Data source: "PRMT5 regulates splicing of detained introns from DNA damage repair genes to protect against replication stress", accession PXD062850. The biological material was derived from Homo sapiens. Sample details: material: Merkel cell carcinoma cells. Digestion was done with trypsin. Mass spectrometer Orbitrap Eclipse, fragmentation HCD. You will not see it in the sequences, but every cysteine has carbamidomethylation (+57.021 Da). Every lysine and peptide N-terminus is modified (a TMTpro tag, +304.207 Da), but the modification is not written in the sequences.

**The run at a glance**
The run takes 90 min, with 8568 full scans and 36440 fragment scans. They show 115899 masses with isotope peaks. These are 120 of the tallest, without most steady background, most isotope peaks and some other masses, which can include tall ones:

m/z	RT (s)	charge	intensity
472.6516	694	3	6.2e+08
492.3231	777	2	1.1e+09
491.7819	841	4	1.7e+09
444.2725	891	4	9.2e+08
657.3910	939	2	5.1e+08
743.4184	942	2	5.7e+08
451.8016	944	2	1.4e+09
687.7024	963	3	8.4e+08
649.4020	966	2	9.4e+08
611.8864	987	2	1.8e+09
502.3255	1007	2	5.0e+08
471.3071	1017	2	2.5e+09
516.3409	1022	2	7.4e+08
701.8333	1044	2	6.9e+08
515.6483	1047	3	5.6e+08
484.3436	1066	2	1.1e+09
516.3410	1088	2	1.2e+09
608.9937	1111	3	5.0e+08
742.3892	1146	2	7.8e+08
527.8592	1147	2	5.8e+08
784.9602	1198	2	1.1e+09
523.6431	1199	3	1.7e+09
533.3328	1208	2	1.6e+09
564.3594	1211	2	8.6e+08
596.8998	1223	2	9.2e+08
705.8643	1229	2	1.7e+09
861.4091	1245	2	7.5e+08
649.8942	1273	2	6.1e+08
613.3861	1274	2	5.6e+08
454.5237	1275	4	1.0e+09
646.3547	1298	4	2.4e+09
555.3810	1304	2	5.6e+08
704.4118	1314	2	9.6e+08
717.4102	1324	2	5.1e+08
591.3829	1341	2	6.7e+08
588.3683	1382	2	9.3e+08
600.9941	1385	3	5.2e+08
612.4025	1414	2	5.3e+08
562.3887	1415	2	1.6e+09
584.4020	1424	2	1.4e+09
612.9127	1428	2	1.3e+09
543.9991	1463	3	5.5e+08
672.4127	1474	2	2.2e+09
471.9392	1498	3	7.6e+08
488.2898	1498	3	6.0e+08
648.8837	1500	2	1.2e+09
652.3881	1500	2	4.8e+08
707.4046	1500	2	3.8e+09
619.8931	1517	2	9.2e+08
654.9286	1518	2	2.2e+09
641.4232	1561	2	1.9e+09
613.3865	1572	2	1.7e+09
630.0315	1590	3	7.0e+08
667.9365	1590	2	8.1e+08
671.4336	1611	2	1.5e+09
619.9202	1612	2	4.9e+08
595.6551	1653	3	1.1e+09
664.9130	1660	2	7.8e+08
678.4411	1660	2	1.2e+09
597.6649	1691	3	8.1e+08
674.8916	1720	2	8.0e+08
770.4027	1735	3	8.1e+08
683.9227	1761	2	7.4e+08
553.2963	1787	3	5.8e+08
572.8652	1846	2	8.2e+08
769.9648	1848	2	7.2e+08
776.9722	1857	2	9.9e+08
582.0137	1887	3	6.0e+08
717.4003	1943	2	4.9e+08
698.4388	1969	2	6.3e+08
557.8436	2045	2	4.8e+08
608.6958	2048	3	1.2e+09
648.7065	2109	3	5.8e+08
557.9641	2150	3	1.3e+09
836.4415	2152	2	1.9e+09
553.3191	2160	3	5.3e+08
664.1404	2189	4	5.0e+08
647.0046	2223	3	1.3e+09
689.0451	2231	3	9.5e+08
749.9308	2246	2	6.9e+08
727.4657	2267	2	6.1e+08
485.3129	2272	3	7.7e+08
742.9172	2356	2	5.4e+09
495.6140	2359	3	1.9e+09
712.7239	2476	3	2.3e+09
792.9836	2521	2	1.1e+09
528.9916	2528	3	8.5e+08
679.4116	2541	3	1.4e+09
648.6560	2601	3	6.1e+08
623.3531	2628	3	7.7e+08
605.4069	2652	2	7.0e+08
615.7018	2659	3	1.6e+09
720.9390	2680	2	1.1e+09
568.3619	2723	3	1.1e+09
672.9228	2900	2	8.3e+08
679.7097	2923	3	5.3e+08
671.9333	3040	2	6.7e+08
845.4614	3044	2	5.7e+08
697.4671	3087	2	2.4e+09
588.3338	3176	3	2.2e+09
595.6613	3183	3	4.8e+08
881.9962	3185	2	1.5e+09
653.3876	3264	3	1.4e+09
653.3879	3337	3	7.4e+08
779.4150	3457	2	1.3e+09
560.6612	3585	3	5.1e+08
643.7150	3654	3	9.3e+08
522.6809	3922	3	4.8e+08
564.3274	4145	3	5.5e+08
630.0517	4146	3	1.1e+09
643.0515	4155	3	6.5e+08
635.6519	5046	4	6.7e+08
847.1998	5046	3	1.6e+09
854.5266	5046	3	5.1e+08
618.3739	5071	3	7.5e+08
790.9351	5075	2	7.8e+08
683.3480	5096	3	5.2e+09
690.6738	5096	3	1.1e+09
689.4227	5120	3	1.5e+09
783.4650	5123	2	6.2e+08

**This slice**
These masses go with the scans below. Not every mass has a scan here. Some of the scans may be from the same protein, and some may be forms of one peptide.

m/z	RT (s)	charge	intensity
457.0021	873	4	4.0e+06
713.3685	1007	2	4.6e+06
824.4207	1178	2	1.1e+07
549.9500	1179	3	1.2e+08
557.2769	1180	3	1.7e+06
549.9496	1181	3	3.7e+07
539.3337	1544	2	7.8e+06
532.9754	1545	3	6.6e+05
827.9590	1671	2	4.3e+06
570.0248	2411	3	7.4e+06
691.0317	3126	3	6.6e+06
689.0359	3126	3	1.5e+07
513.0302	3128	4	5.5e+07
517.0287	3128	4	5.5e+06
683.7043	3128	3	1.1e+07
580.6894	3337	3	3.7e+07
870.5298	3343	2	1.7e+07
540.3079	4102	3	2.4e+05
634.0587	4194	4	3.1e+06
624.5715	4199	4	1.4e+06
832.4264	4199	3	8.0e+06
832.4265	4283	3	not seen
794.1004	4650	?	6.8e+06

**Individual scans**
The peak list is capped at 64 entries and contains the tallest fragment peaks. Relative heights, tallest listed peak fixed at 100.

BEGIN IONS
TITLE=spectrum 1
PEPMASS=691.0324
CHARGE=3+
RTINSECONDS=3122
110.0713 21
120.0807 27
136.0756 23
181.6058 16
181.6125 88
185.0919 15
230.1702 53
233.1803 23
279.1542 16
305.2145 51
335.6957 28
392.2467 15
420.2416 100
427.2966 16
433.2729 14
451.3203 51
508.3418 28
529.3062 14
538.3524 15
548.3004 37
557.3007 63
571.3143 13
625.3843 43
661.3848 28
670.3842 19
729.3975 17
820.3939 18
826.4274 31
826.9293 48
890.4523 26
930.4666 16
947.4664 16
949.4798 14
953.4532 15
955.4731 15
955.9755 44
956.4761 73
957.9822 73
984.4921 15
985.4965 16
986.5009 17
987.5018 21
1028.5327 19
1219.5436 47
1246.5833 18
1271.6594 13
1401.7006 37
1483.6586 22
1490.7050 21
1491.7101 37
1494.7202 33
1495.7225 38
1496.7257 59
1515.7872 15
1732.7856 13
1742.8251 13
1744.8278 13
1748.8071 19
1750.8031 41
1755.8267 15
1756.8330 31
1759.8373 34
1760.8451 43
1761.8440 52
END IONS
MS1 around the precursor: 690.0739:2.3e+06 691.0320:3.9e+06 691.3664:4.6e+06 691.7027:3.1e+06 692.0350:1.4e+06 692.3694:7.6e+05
Best hit: not identified

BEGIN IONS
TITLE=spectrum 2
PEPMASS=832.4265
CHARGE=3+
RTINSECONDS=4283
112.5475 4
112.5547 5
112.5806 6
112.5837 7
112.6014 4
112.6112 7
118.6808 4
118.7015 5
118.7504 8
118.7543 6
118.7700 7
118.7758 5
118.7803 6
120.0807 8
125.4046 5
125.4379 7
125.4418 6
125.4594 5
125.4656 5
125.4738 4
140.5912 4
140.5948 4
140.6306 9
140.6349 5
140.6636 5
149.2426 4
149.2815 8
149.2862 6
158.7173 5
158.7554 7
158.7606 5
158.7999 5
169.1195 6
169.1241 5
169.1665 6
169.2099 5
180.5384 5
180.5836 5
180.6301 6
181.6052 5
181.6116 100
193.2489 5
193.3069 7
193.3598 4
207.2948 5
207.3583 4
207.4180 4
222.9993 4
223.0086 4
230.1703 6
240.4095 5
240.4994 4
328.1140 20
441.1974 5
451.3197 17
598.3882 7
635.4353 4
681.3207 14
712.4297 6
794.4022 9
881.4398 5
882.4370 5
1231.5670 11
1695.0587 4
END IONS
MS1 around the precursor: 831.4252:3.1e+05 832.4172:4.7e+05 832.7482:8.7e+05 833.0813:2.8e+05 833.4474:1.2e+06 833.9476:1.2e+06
Best hit: TCDISFSDPDDLLNFK (strong)
Peak annotations: 451.32 [y1], 598.39 [y2], 712.43 [y3], 681.32 [b3], 794.40 [b4], 881.44 [b5], 120.08 [imm F], 882.44 [b5 isotope]

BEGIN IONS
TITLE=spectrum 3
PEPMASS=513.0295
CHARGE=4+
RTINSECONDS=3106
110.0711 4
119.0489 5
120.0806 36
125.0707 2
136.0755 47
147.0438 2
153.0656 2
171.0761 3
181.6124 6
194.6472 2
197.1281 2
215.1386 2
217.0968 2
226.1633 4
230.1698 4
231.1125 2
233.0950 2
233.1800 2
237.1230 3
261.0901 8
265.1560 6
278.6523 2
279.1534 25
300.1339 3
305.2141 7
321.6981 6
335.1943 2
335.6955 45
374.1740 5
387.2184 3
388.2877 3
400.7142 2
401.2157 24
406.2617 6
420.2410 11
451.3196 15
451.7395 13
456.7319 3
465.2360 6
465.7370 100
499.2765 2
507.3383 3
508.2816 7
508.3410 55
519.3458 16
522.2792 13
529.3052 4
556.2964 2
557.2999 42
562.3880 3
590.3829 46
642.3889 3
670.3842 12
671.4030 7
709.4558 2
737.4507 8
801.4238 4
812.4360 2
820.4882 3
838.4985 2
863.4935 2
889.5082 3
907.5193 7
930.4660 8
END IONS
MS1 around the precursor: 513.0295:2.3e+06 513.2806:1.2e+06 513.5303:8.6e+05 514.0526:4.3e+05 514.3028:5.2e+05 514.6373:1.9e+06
Best hit: DHIMEIFSTYGK (very strong)
Peak annotations: 451.32 [y1], 226.16 [y1 2+], 508.34 [y2], 671.40 [y3], 420.24 [b1], 557.30 [b2], 279.15 [b2 2+], 670.38 [b3], 335.70 [b3 2+], 801.42 [b4], 401.22 [b4 2+], 930.47 [b5], 465.74 [b5 2+], 522.28 [b6 2+], 456.73 [b5-H2O 2+], 529.31 [a2], 642.39 [a3], 233.10 [int ME-CO], 261.09 [int ME], 374.17 [int IME], 110.07 [imm H], 120.08 [imm F], 136.08 [imm Y], 305.21 [tag ion]

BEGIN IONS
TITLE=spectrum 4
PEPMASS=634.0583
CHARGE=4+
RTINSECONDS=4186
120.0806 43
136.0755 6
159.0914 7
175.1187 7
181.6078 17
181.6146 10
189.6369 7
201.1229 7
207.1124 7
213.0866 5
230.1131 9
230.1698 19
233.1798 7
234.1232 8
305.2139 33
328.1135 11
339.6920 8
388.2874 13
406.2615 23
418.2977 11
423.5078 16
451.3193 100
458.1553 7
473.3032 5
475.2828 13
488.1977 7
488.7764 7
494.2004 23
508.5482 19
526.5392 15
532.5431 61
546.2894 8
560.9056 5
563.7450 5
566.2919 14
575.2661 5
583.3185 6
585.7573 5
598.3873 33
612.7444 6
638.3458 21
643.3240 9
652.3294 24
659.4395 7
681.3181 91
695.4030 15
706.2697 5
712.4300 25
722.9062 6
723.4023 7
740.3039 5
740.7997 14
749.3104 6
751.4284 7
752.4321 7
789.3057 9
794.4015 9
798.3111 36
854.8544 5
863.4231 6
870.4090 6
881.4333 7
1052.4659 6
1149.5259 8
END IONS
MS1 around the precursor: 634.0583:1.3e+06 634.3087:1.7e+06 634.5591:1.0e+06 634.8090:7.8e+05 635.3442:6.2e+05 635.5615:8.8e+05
Best hit: unidentified

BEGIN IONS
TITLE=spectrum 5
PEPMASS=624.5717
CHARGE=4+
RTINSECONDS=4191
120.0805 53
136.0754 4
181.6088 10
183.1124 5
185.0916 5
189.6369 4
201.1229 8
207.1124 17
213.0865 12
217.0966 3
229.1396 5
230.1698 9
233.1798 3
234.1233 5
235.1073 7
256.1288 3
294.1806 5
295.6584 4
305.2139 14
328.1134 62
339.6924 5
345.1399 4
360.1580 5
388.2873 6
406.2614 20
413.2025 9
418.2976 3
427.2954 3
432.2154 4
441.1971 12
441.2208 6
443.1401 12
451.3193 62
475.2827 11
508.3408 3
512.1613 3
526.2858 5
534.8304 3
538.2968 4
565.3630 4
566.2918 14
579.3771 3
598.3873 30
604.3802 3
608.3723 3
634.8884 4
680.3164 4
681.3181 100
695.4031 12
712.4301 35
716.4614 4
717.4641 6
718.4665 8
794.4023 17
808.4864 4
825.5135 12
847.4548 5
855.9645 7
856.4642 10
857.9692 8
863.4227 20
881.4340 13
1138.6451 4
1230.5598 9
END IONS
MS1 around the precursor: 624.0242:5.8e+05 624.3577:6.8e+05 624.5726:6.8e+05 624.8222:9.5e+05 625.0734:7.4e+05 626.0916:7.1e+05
Same neutral mass as scan 2, at another charge, but 2 min earlier. Recurring here: scan 2's b3, b4, b5, y1, y2 and y3.
Best hit: TCDISFSDPDDLLNFK (very strong)
Peak annotations: 451.32 [y1], 598.39 [y2], 712.43 [y3], 825.51 [y4], 406.26 [b1], 566.29 [b2], 681.32 [b3], 794.40 [b4], 881.43 [b5], 1230.56 [b8], 695.40 [y3-NH3], 808.49 [y4-NH3], 863.42 [b5-H2O], 538.30 [a2], 183.11 [int IS-H2O], 185.09 [int DP-CO], 201.12 [int IS], 207.11 [int SF-CO], 213.09 [int DP], 217.10 [int SF-H2O], 235.11 [int SF], 328.11 [int DPD], 441.20 [int PDDL], 443.14 [int DPDD], 120.08 [imm F], 305.21 [tag ion]

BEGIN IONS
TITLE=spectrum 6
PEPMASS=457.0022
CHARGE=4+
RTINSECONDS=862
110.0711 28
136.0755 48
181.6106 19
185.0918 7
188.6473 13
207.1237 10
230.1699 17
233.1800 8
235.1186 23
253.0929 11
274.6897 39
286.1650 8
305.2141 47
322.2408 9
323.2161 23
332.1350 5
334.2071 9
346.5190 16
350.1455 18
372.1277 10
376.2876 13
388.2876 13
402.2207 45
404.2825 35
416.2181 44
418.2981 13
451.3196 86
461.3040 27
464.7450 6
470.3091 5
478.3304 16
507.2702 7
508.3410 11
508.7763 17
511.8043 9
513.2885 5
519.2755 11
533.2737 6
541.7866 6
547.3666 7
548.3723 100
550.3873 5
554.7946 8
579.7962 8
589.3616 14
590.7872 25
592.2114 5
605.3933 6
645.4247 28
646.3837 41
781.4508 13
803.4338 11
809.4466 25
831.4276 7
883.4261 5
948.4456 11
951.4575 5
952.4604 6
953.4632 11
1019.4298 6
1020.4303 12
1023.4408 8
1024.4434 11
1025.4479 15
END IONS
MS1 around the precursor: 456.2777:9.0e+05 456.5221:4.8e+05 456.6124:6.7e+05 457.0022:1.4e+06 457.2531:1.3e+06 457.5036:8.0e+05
Best hit: VGQGYPHDPPK with a sodium ion in place of a proton (+21.982 Da) (unlocalised) (strong)
Peak annotations: 451.32 [y1], 548.37 [y2], 274.69 [y2 2+], 645.42 [y3], 323.22 [y3 2+], 508.78 [y6 2+], 404.28 [b1], 461.30 [b2], 589.36 [b3], 646.38 [b4], 809.45 [b5], 590.79 [b8 2+], 376.29 [a1], 781.45 [a5], 207.12 [int PH-CO], 235.12 [int PH], 372.13 [int PHD[Cation:Na]], 110.07 [imm H], 136.08 [imm Y], 305.21 [tag ion]

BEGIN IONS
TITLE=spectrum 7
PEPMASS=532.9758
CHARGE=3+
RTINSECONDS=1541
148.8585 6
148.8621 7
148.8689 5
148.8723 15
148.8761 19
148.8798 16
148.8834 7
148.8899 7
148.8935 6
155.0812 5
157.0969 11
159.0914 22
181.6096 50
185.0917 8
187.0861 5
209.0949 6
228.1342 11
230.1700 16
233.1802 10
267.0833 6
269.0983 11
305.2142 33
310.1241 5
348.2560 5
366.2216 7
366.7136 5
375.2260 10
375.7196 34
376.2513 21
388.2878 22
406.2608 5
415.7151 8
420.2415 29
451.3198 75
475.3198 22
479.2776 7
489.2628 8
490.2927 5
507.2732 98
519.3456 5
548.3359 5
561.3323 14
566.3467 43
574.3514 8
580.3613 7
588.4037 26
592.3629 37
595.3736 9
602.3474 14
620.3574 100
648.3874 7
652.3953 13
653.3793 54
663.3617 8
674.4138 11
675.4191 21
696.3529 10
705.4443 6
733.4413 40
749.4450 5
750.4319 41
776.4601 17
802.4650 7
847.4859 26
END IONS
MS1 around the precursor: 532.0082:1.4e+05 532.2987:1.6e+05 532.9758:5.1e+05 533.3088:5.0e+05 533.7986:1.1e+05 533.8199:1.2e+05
Best hit: DSILNPSDK (very strong)
Peak annotations: 451.32 [y1], 566.35 [y2], 653.38 [y3], 750.43 [y4], 375.72 [y4 2+], 420.24 [b1], 507.27 [b2], 620.36 [b3], 733.44 [b4], 847.49 [b5], 548.34 [y2-H2O], 366.71 [y4-H2O 2+], 489.26 [b2-H2O], 602.35 [b3-H2O], 479.28 [a2], 592.36 [a3], 705.44 [a4], 157.10 [int PS-CO], 185.09 [int PS], 228.13 [int LN], 305.21 [tag ion]
Likely co-fragmented peptide: AVIMGAPGSGK [z=3] - 475.32 [b2], 588.40 [b3], 595.37 [y3], 652.40 [y4], 749.45 [y5]

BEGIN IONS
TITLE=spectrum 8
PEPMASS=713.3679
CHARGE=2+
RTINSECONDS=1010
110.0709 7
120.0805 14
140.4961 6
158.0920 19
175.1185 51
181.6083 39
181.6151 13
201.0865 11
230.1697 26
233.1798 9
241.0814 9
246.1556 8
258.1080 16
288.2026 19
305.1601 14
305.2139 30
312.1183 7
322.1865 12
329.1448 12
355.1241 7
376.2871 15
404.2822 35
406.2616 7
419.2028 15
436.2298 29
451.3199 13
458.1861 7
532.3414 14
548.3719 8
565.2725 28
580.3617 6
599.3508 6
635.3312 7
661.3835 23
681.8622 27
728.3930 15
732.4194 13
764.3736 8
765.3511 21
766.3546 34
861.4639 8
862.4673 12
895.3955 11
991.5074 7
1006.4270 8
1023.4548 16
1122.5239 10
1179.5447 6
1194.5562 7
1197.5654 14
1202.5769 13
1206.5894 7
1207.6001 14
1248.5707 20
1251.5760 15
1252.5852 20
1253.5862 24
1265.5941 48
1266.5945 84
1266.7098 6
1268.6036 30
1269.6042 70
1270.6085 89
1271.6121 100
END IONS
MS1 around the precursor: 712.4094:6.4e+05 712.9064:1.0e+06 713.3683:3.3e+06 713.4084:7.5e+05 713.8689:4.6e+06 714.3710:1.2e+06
Best hit: VQEAEENFR (very strong)
Peak annotations: 175.12 [y1], 322.19 [y2], 436.23 [y3], 565.27 [y4], 765.35 [y6], 404.28 [b1], 532.34 [b2], 661.38 [b3], 732.42 [b4], 861.46 [b5], 158.09 [y1-NH3], 305.16 [y2-NH3], 419.20 [y3-NH3], 376.29 [a1], 329.14 [int QEA], 458.19 [int QEAE], 120.08 [imm F], 305.21 [tag ion]

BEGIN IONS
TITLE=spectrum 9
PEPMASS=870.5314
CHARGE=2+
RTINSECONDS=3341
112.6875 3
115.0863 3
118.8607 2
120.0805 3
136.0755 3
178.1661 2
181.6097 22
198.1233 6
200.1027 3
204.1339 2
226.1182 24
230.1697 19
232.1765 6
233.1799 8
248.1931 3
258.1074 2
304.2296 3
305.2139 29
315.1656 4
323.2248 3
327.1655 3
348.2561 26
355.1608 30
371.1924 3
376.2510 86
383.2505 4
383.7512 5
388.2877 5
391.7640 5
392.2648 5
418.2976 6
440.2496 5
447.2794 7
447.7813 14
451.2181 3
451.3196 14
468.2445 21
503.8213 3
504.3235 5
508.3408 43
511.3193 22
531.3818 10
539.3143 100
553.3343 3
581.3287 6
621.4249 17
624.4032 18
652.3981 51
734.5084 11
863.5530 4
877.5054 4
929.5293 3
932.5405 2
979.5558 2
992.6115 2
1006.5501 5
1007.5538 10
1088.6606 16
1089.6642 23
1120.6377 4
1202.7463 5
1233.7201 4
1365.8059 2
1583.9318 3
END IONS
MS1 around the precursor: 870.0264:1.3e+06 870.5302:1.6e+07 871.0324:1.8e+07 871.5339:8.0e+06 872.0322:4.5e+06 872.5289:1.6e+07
Best hit: AYLPQELLGK (very strong)
Peak annotations: 451.32 [y1], 508.34 [y2], 621.42 [y3], 734.51 [y4], 863.55 [y5], 1088.66 [y7], 376.25 [b1], 539.31 [b2], 652.40 [b3], 877.51 [b5], 1006.55 [b6], 348.26 [a1], 511.32 [a2], 624.40 [a3], 198.12 [int PQ-CO], 226.12 [int PQ], 258.11 [int QE], 355.16 [int PQE], 371.19 [int QEL], 468.24 [int LPQE], 581.33 [int PQELL], 136.08 [imm Y], 305.21 [tag ion]

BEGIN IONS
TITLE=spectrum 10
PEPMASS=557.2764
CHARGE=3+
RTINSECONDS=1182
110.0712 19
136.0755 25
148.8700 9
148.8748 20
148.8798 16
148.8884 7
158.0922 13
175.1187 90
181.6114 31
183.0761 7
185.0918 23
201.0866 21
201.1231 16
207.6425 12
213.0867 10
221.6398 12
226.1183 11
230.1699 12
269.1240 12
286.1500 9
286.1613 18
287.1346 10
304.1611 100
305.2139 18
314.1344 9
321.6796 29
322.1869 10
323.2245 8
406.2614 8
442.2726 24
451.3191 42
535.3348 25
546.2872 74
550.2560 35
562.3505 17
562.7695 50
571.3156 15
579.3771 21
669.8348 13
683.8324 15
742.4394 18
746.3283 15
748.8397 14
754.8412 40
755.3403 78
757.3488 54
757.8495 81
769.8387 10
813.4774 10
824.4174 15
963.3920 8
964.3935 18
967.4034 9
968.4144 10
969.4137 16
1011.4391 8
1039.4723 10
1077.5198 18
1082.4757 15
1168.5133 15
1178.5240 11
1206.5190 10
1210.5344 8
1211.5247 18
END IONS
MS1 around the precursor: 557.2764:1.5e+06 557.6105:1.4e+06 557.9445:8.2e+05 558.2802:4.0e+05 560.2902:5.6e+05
Best hit: HEAMITDLEER and a sodium ion in place of a proton (+21.982 Da), position not fixed by the fragments (strong)
Peak annotations: 175.12 [y1], 304.16 [y2], 546.29 [y4], 550.26 [y9 2+], 442.27 [b1], 221.64 [b1 2+], 571.32 [b2], 286.16 [b2 2+], 321.68 [b3 2+], 562.77 [b7 2+], 683.83 [b9 2+], 158.09 [y1-NH3], 286.15 [y2-H2O], 287.13 [y2-NH3], 1011.44 [y8-NH3], 1082.48 [y9-NH3], 1210.53 [y10-H2O], 1211.52 [y10-NH3], 110.07 [imm H], 305.21 [tag ion]

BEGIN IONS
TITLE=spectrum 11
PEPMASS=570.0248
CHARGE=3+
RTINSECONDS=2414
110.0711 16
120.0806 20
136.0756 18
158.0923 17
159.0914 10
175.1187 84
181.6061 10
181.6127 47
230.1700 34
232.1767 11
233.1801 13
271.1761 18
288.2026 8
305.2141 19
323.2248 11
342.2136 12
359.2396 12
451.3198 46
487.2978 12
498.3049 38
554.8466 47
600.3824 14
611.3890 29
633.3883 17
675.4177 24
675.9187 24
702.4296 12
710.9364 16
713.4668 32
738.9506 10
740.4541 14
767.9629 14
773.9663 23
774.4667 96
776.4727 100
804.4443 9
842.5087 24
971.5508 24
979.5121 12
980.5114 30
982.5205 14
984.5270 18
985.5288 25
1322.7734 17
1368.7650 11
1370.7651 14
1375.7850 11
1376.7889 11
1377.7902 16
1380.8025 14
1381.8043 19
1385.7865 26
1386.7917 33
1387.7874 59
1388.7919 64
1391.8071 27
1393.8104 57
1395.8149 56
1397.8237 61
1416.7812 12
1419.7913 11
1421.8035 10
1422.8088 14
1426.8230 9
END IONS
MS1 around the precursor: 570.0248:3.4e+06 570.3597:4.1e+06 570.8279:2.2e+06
Best hit: KEELLQALR (very strong)
Peak annotations: 175.12 [y1], 288.20 [y2], 359.24 [y3], 487.30 [y4], 600.38 [y5], 713.47 [y6], 842.51 [y7], 971.55 [y8], 498.30 [b3 2+], 554.85 [b4 2+], 611.39 [b5 2+], 675.42 [b6 2+], 710.94 [b7 2+], 158.09 [y1-NH3], 271.18 [y2-NH3], 342.21 [y3-NH3], 702.43 [b7-NH3 2+], 305.21 [tag ion], 675.92 [b6 2+ isotope]

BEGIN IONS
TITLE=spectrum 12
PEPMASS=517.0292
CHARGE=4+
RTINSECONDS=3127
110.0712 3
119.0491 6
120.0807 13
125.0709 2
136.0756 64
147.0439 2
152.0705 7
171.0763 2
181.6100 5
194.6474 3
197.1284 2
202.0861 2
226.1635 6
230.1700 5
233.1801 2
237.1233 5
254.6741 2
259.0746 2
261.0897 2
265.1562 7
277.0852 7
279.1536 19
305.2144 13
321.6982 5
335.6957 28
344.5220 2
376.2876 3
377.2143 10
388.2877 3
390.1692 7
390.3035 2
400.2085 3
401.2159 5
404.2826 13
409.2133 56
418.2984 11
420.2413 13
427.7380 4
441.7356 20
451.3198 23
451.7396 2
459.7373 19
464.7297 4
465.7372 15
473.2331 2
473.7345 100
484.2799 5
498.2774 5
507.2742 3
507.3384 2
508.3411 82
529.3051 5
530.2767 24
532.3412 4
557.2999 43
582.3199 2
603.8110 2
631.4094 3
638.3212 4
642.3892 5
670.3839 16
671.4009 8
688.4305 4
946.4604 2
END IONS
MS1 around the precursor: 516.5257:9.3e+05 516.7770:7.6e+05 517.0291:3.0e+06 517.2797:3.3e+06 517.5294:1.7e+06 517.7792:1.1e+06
Compared with scan 3, this peptide measures about 16.00 Da heavier. Shared peaks include scan 3's b2, b2 2+, b3, b3 2+, y1, y1 2+, y2 and y3. Moved by the same mass, divided by the ion's charge: scan 3's b4 2+ to 409.21, b5 to 946.46, b5 2+ to 473.73, b6 2+ to 530.28.
Best hit: DHIM[Oxidation]EIFSTYGK (very strong)
Peak annotations: 451.32 [y1], 226.16 [y1 2+], 508.34 [y2], 254.67 [y2 2+], 671.40 [y3], 420.24 [b1], 557.30 [b2], 279.15 [b2 2+], 670.38 [b3], 335.70 [b3 2+], 409.21 [b4 2+], 946.46 [b5], 473.73 [b5 2+], 530.28 [b6 2+], 603.81 [b7 2+], 400.21 [b4-H2O 2+], 464.73 [b5-H2O 2+], 638.32 [b8-H2O 2+], 529.31 [a2], 642.39 [a3], 259.07 [int M[Oxidation]E-H2O], 277.09 [int M[Oxidation]E], 390.17 [int IM[Oxidation]E], 110.07 [imm H], 120.08 [imm F], 136.08 [imm Y], 305.21 [tag ion]

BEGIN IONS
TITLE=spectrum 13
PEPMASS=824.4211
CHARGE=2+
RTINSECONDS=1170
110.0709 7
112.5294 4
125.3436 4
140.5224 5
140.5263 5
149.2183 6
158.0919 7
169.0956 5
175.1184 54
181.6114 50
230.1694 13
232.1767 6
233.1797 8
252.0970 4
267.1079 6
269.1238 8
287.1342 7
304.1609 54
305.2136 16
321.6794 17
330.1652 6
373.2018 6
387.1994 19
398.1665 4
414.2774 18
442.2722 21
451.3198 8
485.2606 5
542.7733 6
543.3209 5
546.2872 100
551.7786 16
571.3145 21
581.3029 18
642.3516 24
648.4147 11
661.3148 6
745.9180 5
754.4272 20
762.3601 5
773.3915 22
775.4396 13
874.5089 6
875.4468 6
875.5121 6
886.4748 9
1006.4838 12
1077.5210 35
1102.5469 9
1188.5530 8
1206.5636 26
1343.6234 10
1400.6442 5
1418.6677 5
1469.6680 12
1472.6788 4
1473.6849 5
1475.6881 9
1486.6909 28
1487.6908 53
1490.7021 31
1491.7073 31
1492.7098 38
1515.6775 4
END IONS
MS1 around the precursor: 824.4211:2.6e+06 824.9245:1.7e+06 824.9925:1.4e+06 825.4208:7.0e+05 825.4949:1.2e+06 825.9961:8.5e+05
Against scan 10, this peptide measures about 21.98 Da lighter. Shared peaks include scan 10's b1, b2, y1, y2 and y4. Shifted by that mass, divided by the ion's charge: scan 10's b7 2+ to 551.78.
Best hit: HEAMITDLEER (very strong)
Peak annotations: 175.12 [y1], 304.16 [y2], 546.29 [y4], 661.31 [y5], 762.36 [y6], 875.45 [y7], 1006.48 [y8], 1077.52 [y9], 1206.56 [y10], 442.27 [b1], 571.31 [b2], 642.35 [b3], 773.39 [b4], 886.47 [b5], 1102.55 [b7], 551.78 [b7 2+], 158.09 [y1-NH3], 287.13 [y2-NH3], 1188.55 [y10-H2O], 485.26 [b6-H2O 2+], 542.77 [b7-H2O 2+], 414.28 [a1], 543.32 [a2], 330.17 [int ITD], 110.07 [imm H], 305.21 [tag ion]

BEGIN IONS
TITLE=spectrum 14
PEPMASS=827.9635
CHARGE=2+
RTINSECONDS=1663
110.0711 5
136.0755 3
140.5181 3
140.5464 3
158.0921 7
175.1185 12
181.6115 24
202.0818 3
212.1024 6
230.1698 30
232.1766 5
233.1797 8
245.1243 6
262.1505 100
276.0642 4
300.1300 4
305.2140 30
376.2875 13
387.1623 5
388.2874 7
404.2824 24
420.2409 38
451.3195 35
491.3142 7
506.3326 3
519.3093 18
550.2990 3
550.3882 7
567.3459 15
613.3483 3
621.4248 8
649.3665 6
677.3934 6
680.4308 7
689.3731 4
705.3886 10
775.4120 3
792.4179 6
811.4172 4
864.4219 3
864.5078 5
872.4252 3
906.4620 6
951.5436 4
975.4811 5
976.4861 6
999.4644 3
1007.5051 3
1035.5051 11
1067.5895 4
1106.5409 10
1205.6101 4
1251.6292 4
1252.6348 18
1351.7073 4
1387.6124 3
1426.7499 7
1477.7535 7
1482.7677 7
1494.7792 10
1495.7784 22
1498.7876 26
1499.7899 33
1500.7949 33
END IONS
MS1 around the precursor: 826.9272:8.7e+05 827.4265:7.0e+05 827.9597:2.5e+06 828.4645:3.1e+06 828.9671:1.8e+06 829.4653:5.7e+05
Best hit: VYISNGQVLDSR (strong)
Peak annotations: 175.12 [y1], 262.15 [y2], 975.48 [y9], 1251.63 [y11], 404.28 [b1], 567.35 [b2], 680.43 [b3], 158.09 [y1-NH3], 245.12 [y2-NH3], 376.29 [a1], 300.13 [int NGQ], 387.16 [int SNGQ], 136.08 [imm Y], 305.21 [tag ion]

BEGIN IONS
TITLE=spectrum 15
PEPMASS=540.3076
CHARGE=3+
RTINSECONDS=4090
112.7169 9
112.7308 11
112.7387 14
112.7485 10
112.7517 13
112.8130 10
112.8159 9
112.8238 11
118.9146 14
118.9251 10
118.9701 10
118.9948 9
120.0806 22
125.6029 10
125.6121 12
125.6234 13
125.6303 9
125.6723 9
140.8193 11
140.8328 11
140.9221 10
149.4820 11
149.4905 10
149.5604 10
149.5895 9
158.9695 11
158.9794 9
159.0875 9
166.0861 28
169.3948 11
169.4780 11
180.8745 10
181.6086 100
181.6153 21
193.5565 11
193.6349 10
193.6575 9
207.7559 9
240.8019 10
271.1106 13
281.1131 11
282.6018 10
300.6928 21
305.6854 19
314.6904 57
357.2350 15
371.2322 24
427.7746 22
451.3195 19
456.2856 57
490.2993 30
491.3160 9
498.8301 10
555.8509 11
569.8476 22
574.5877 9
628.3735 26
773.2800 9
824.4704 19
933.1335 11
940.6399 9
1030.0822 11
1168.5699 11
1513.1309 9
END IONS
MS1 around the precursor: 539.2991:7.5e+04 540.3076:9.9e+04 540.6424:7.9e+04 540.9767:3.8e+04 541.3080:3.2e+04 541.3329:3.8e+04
Best hit: VSHLLGINVTDF (very strong)
Peak annotations: 166.09 [y1], 281.11 [y2], 491.32 [b2], 628.37 [b3], 314.69 [b3 2+], 371.23 [b4 2+], 427.77 [b5 2+], 456.29 [b6 2+], 569.85 [b8 2+], 305.69 [b3-H2O 2+], 120.08 [imm F]

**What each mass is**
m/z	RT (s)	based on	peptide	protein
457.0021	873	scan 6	VGQGYPHDPPK and a sodium ion in place of a proton (+21.982 Da), position not fixed by the fragments	UBE2M
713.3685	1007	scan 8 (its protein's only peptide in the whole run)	VQEAEENFR	TTC39A (rests on one peptide)
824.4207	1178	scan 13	HEAMITDLEER	MYH9
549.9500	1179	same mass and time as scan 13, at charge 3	HEAMITDLEER	MYH9
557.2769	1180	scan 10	HEAMITDLEER with a sodium ion in place of a proton (+21.982 Da) (unlocalised)	MYH9
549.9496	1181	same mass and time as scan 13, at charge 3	HEAMITDLEER	MYH9
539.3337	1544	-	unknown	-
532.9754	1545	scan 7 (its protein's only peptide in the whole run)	DSILNPSDK	DENND1A (rests on one peptide)
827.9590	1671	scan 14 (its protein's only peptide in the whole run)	VYISNGQVLDSR	SELENOK (rests on one peptide)
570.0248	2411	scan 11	KEELLQALR	EXD2
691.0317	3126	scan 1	unknown	-
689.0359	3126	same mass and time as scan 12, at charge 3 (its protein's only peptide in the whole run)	DHIM[Oxidation]EIFSTYGK	RNPS1 (rests on one peptide)
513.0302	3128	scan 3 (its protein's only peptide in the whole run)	DHIMEIFSTYGK	RNPS1 (rests on one peptide)
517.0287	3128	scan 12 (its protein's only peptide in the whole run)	DHIM[Oxidation]EIFSTYGK	RNPS1 (rests on one peptide)
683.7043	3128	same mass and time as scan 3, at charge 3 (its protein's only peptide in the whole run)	DHIMEIFSTYGK	RNPS1 (rests on one peptide)
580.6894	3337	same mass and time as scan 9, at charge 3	AYLPQELLGK	DAP3
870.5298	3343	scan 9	AYLPQELLGK	DAP3
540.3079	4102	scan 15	VSHLLGINVTDF	MYH9
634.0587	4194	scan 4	unknown	-
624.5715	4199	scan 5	TCDISFSDPDDLLNFK	UBE2M
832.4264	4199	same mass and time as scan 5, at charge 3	TCDISFSDPDDLLNFK	UBE2M
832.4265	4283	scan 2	TCDISFSDPDDLLNFK	UBE2M
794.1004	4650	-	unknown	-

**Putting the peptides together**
- Scans 2, 5 and 6: 2 peptides of NEDD8-conjugating enzyme Ubc12 (UBE2M, P61081). These scans cover residues 46-61 and 82-92 of its 183 residues.
- Scans 10, 13 and 15: 2 peptides of Myosin-9 (MYH9, P35579). These scans cover residues 374-385 and 1025-1035 of its 1960 residues.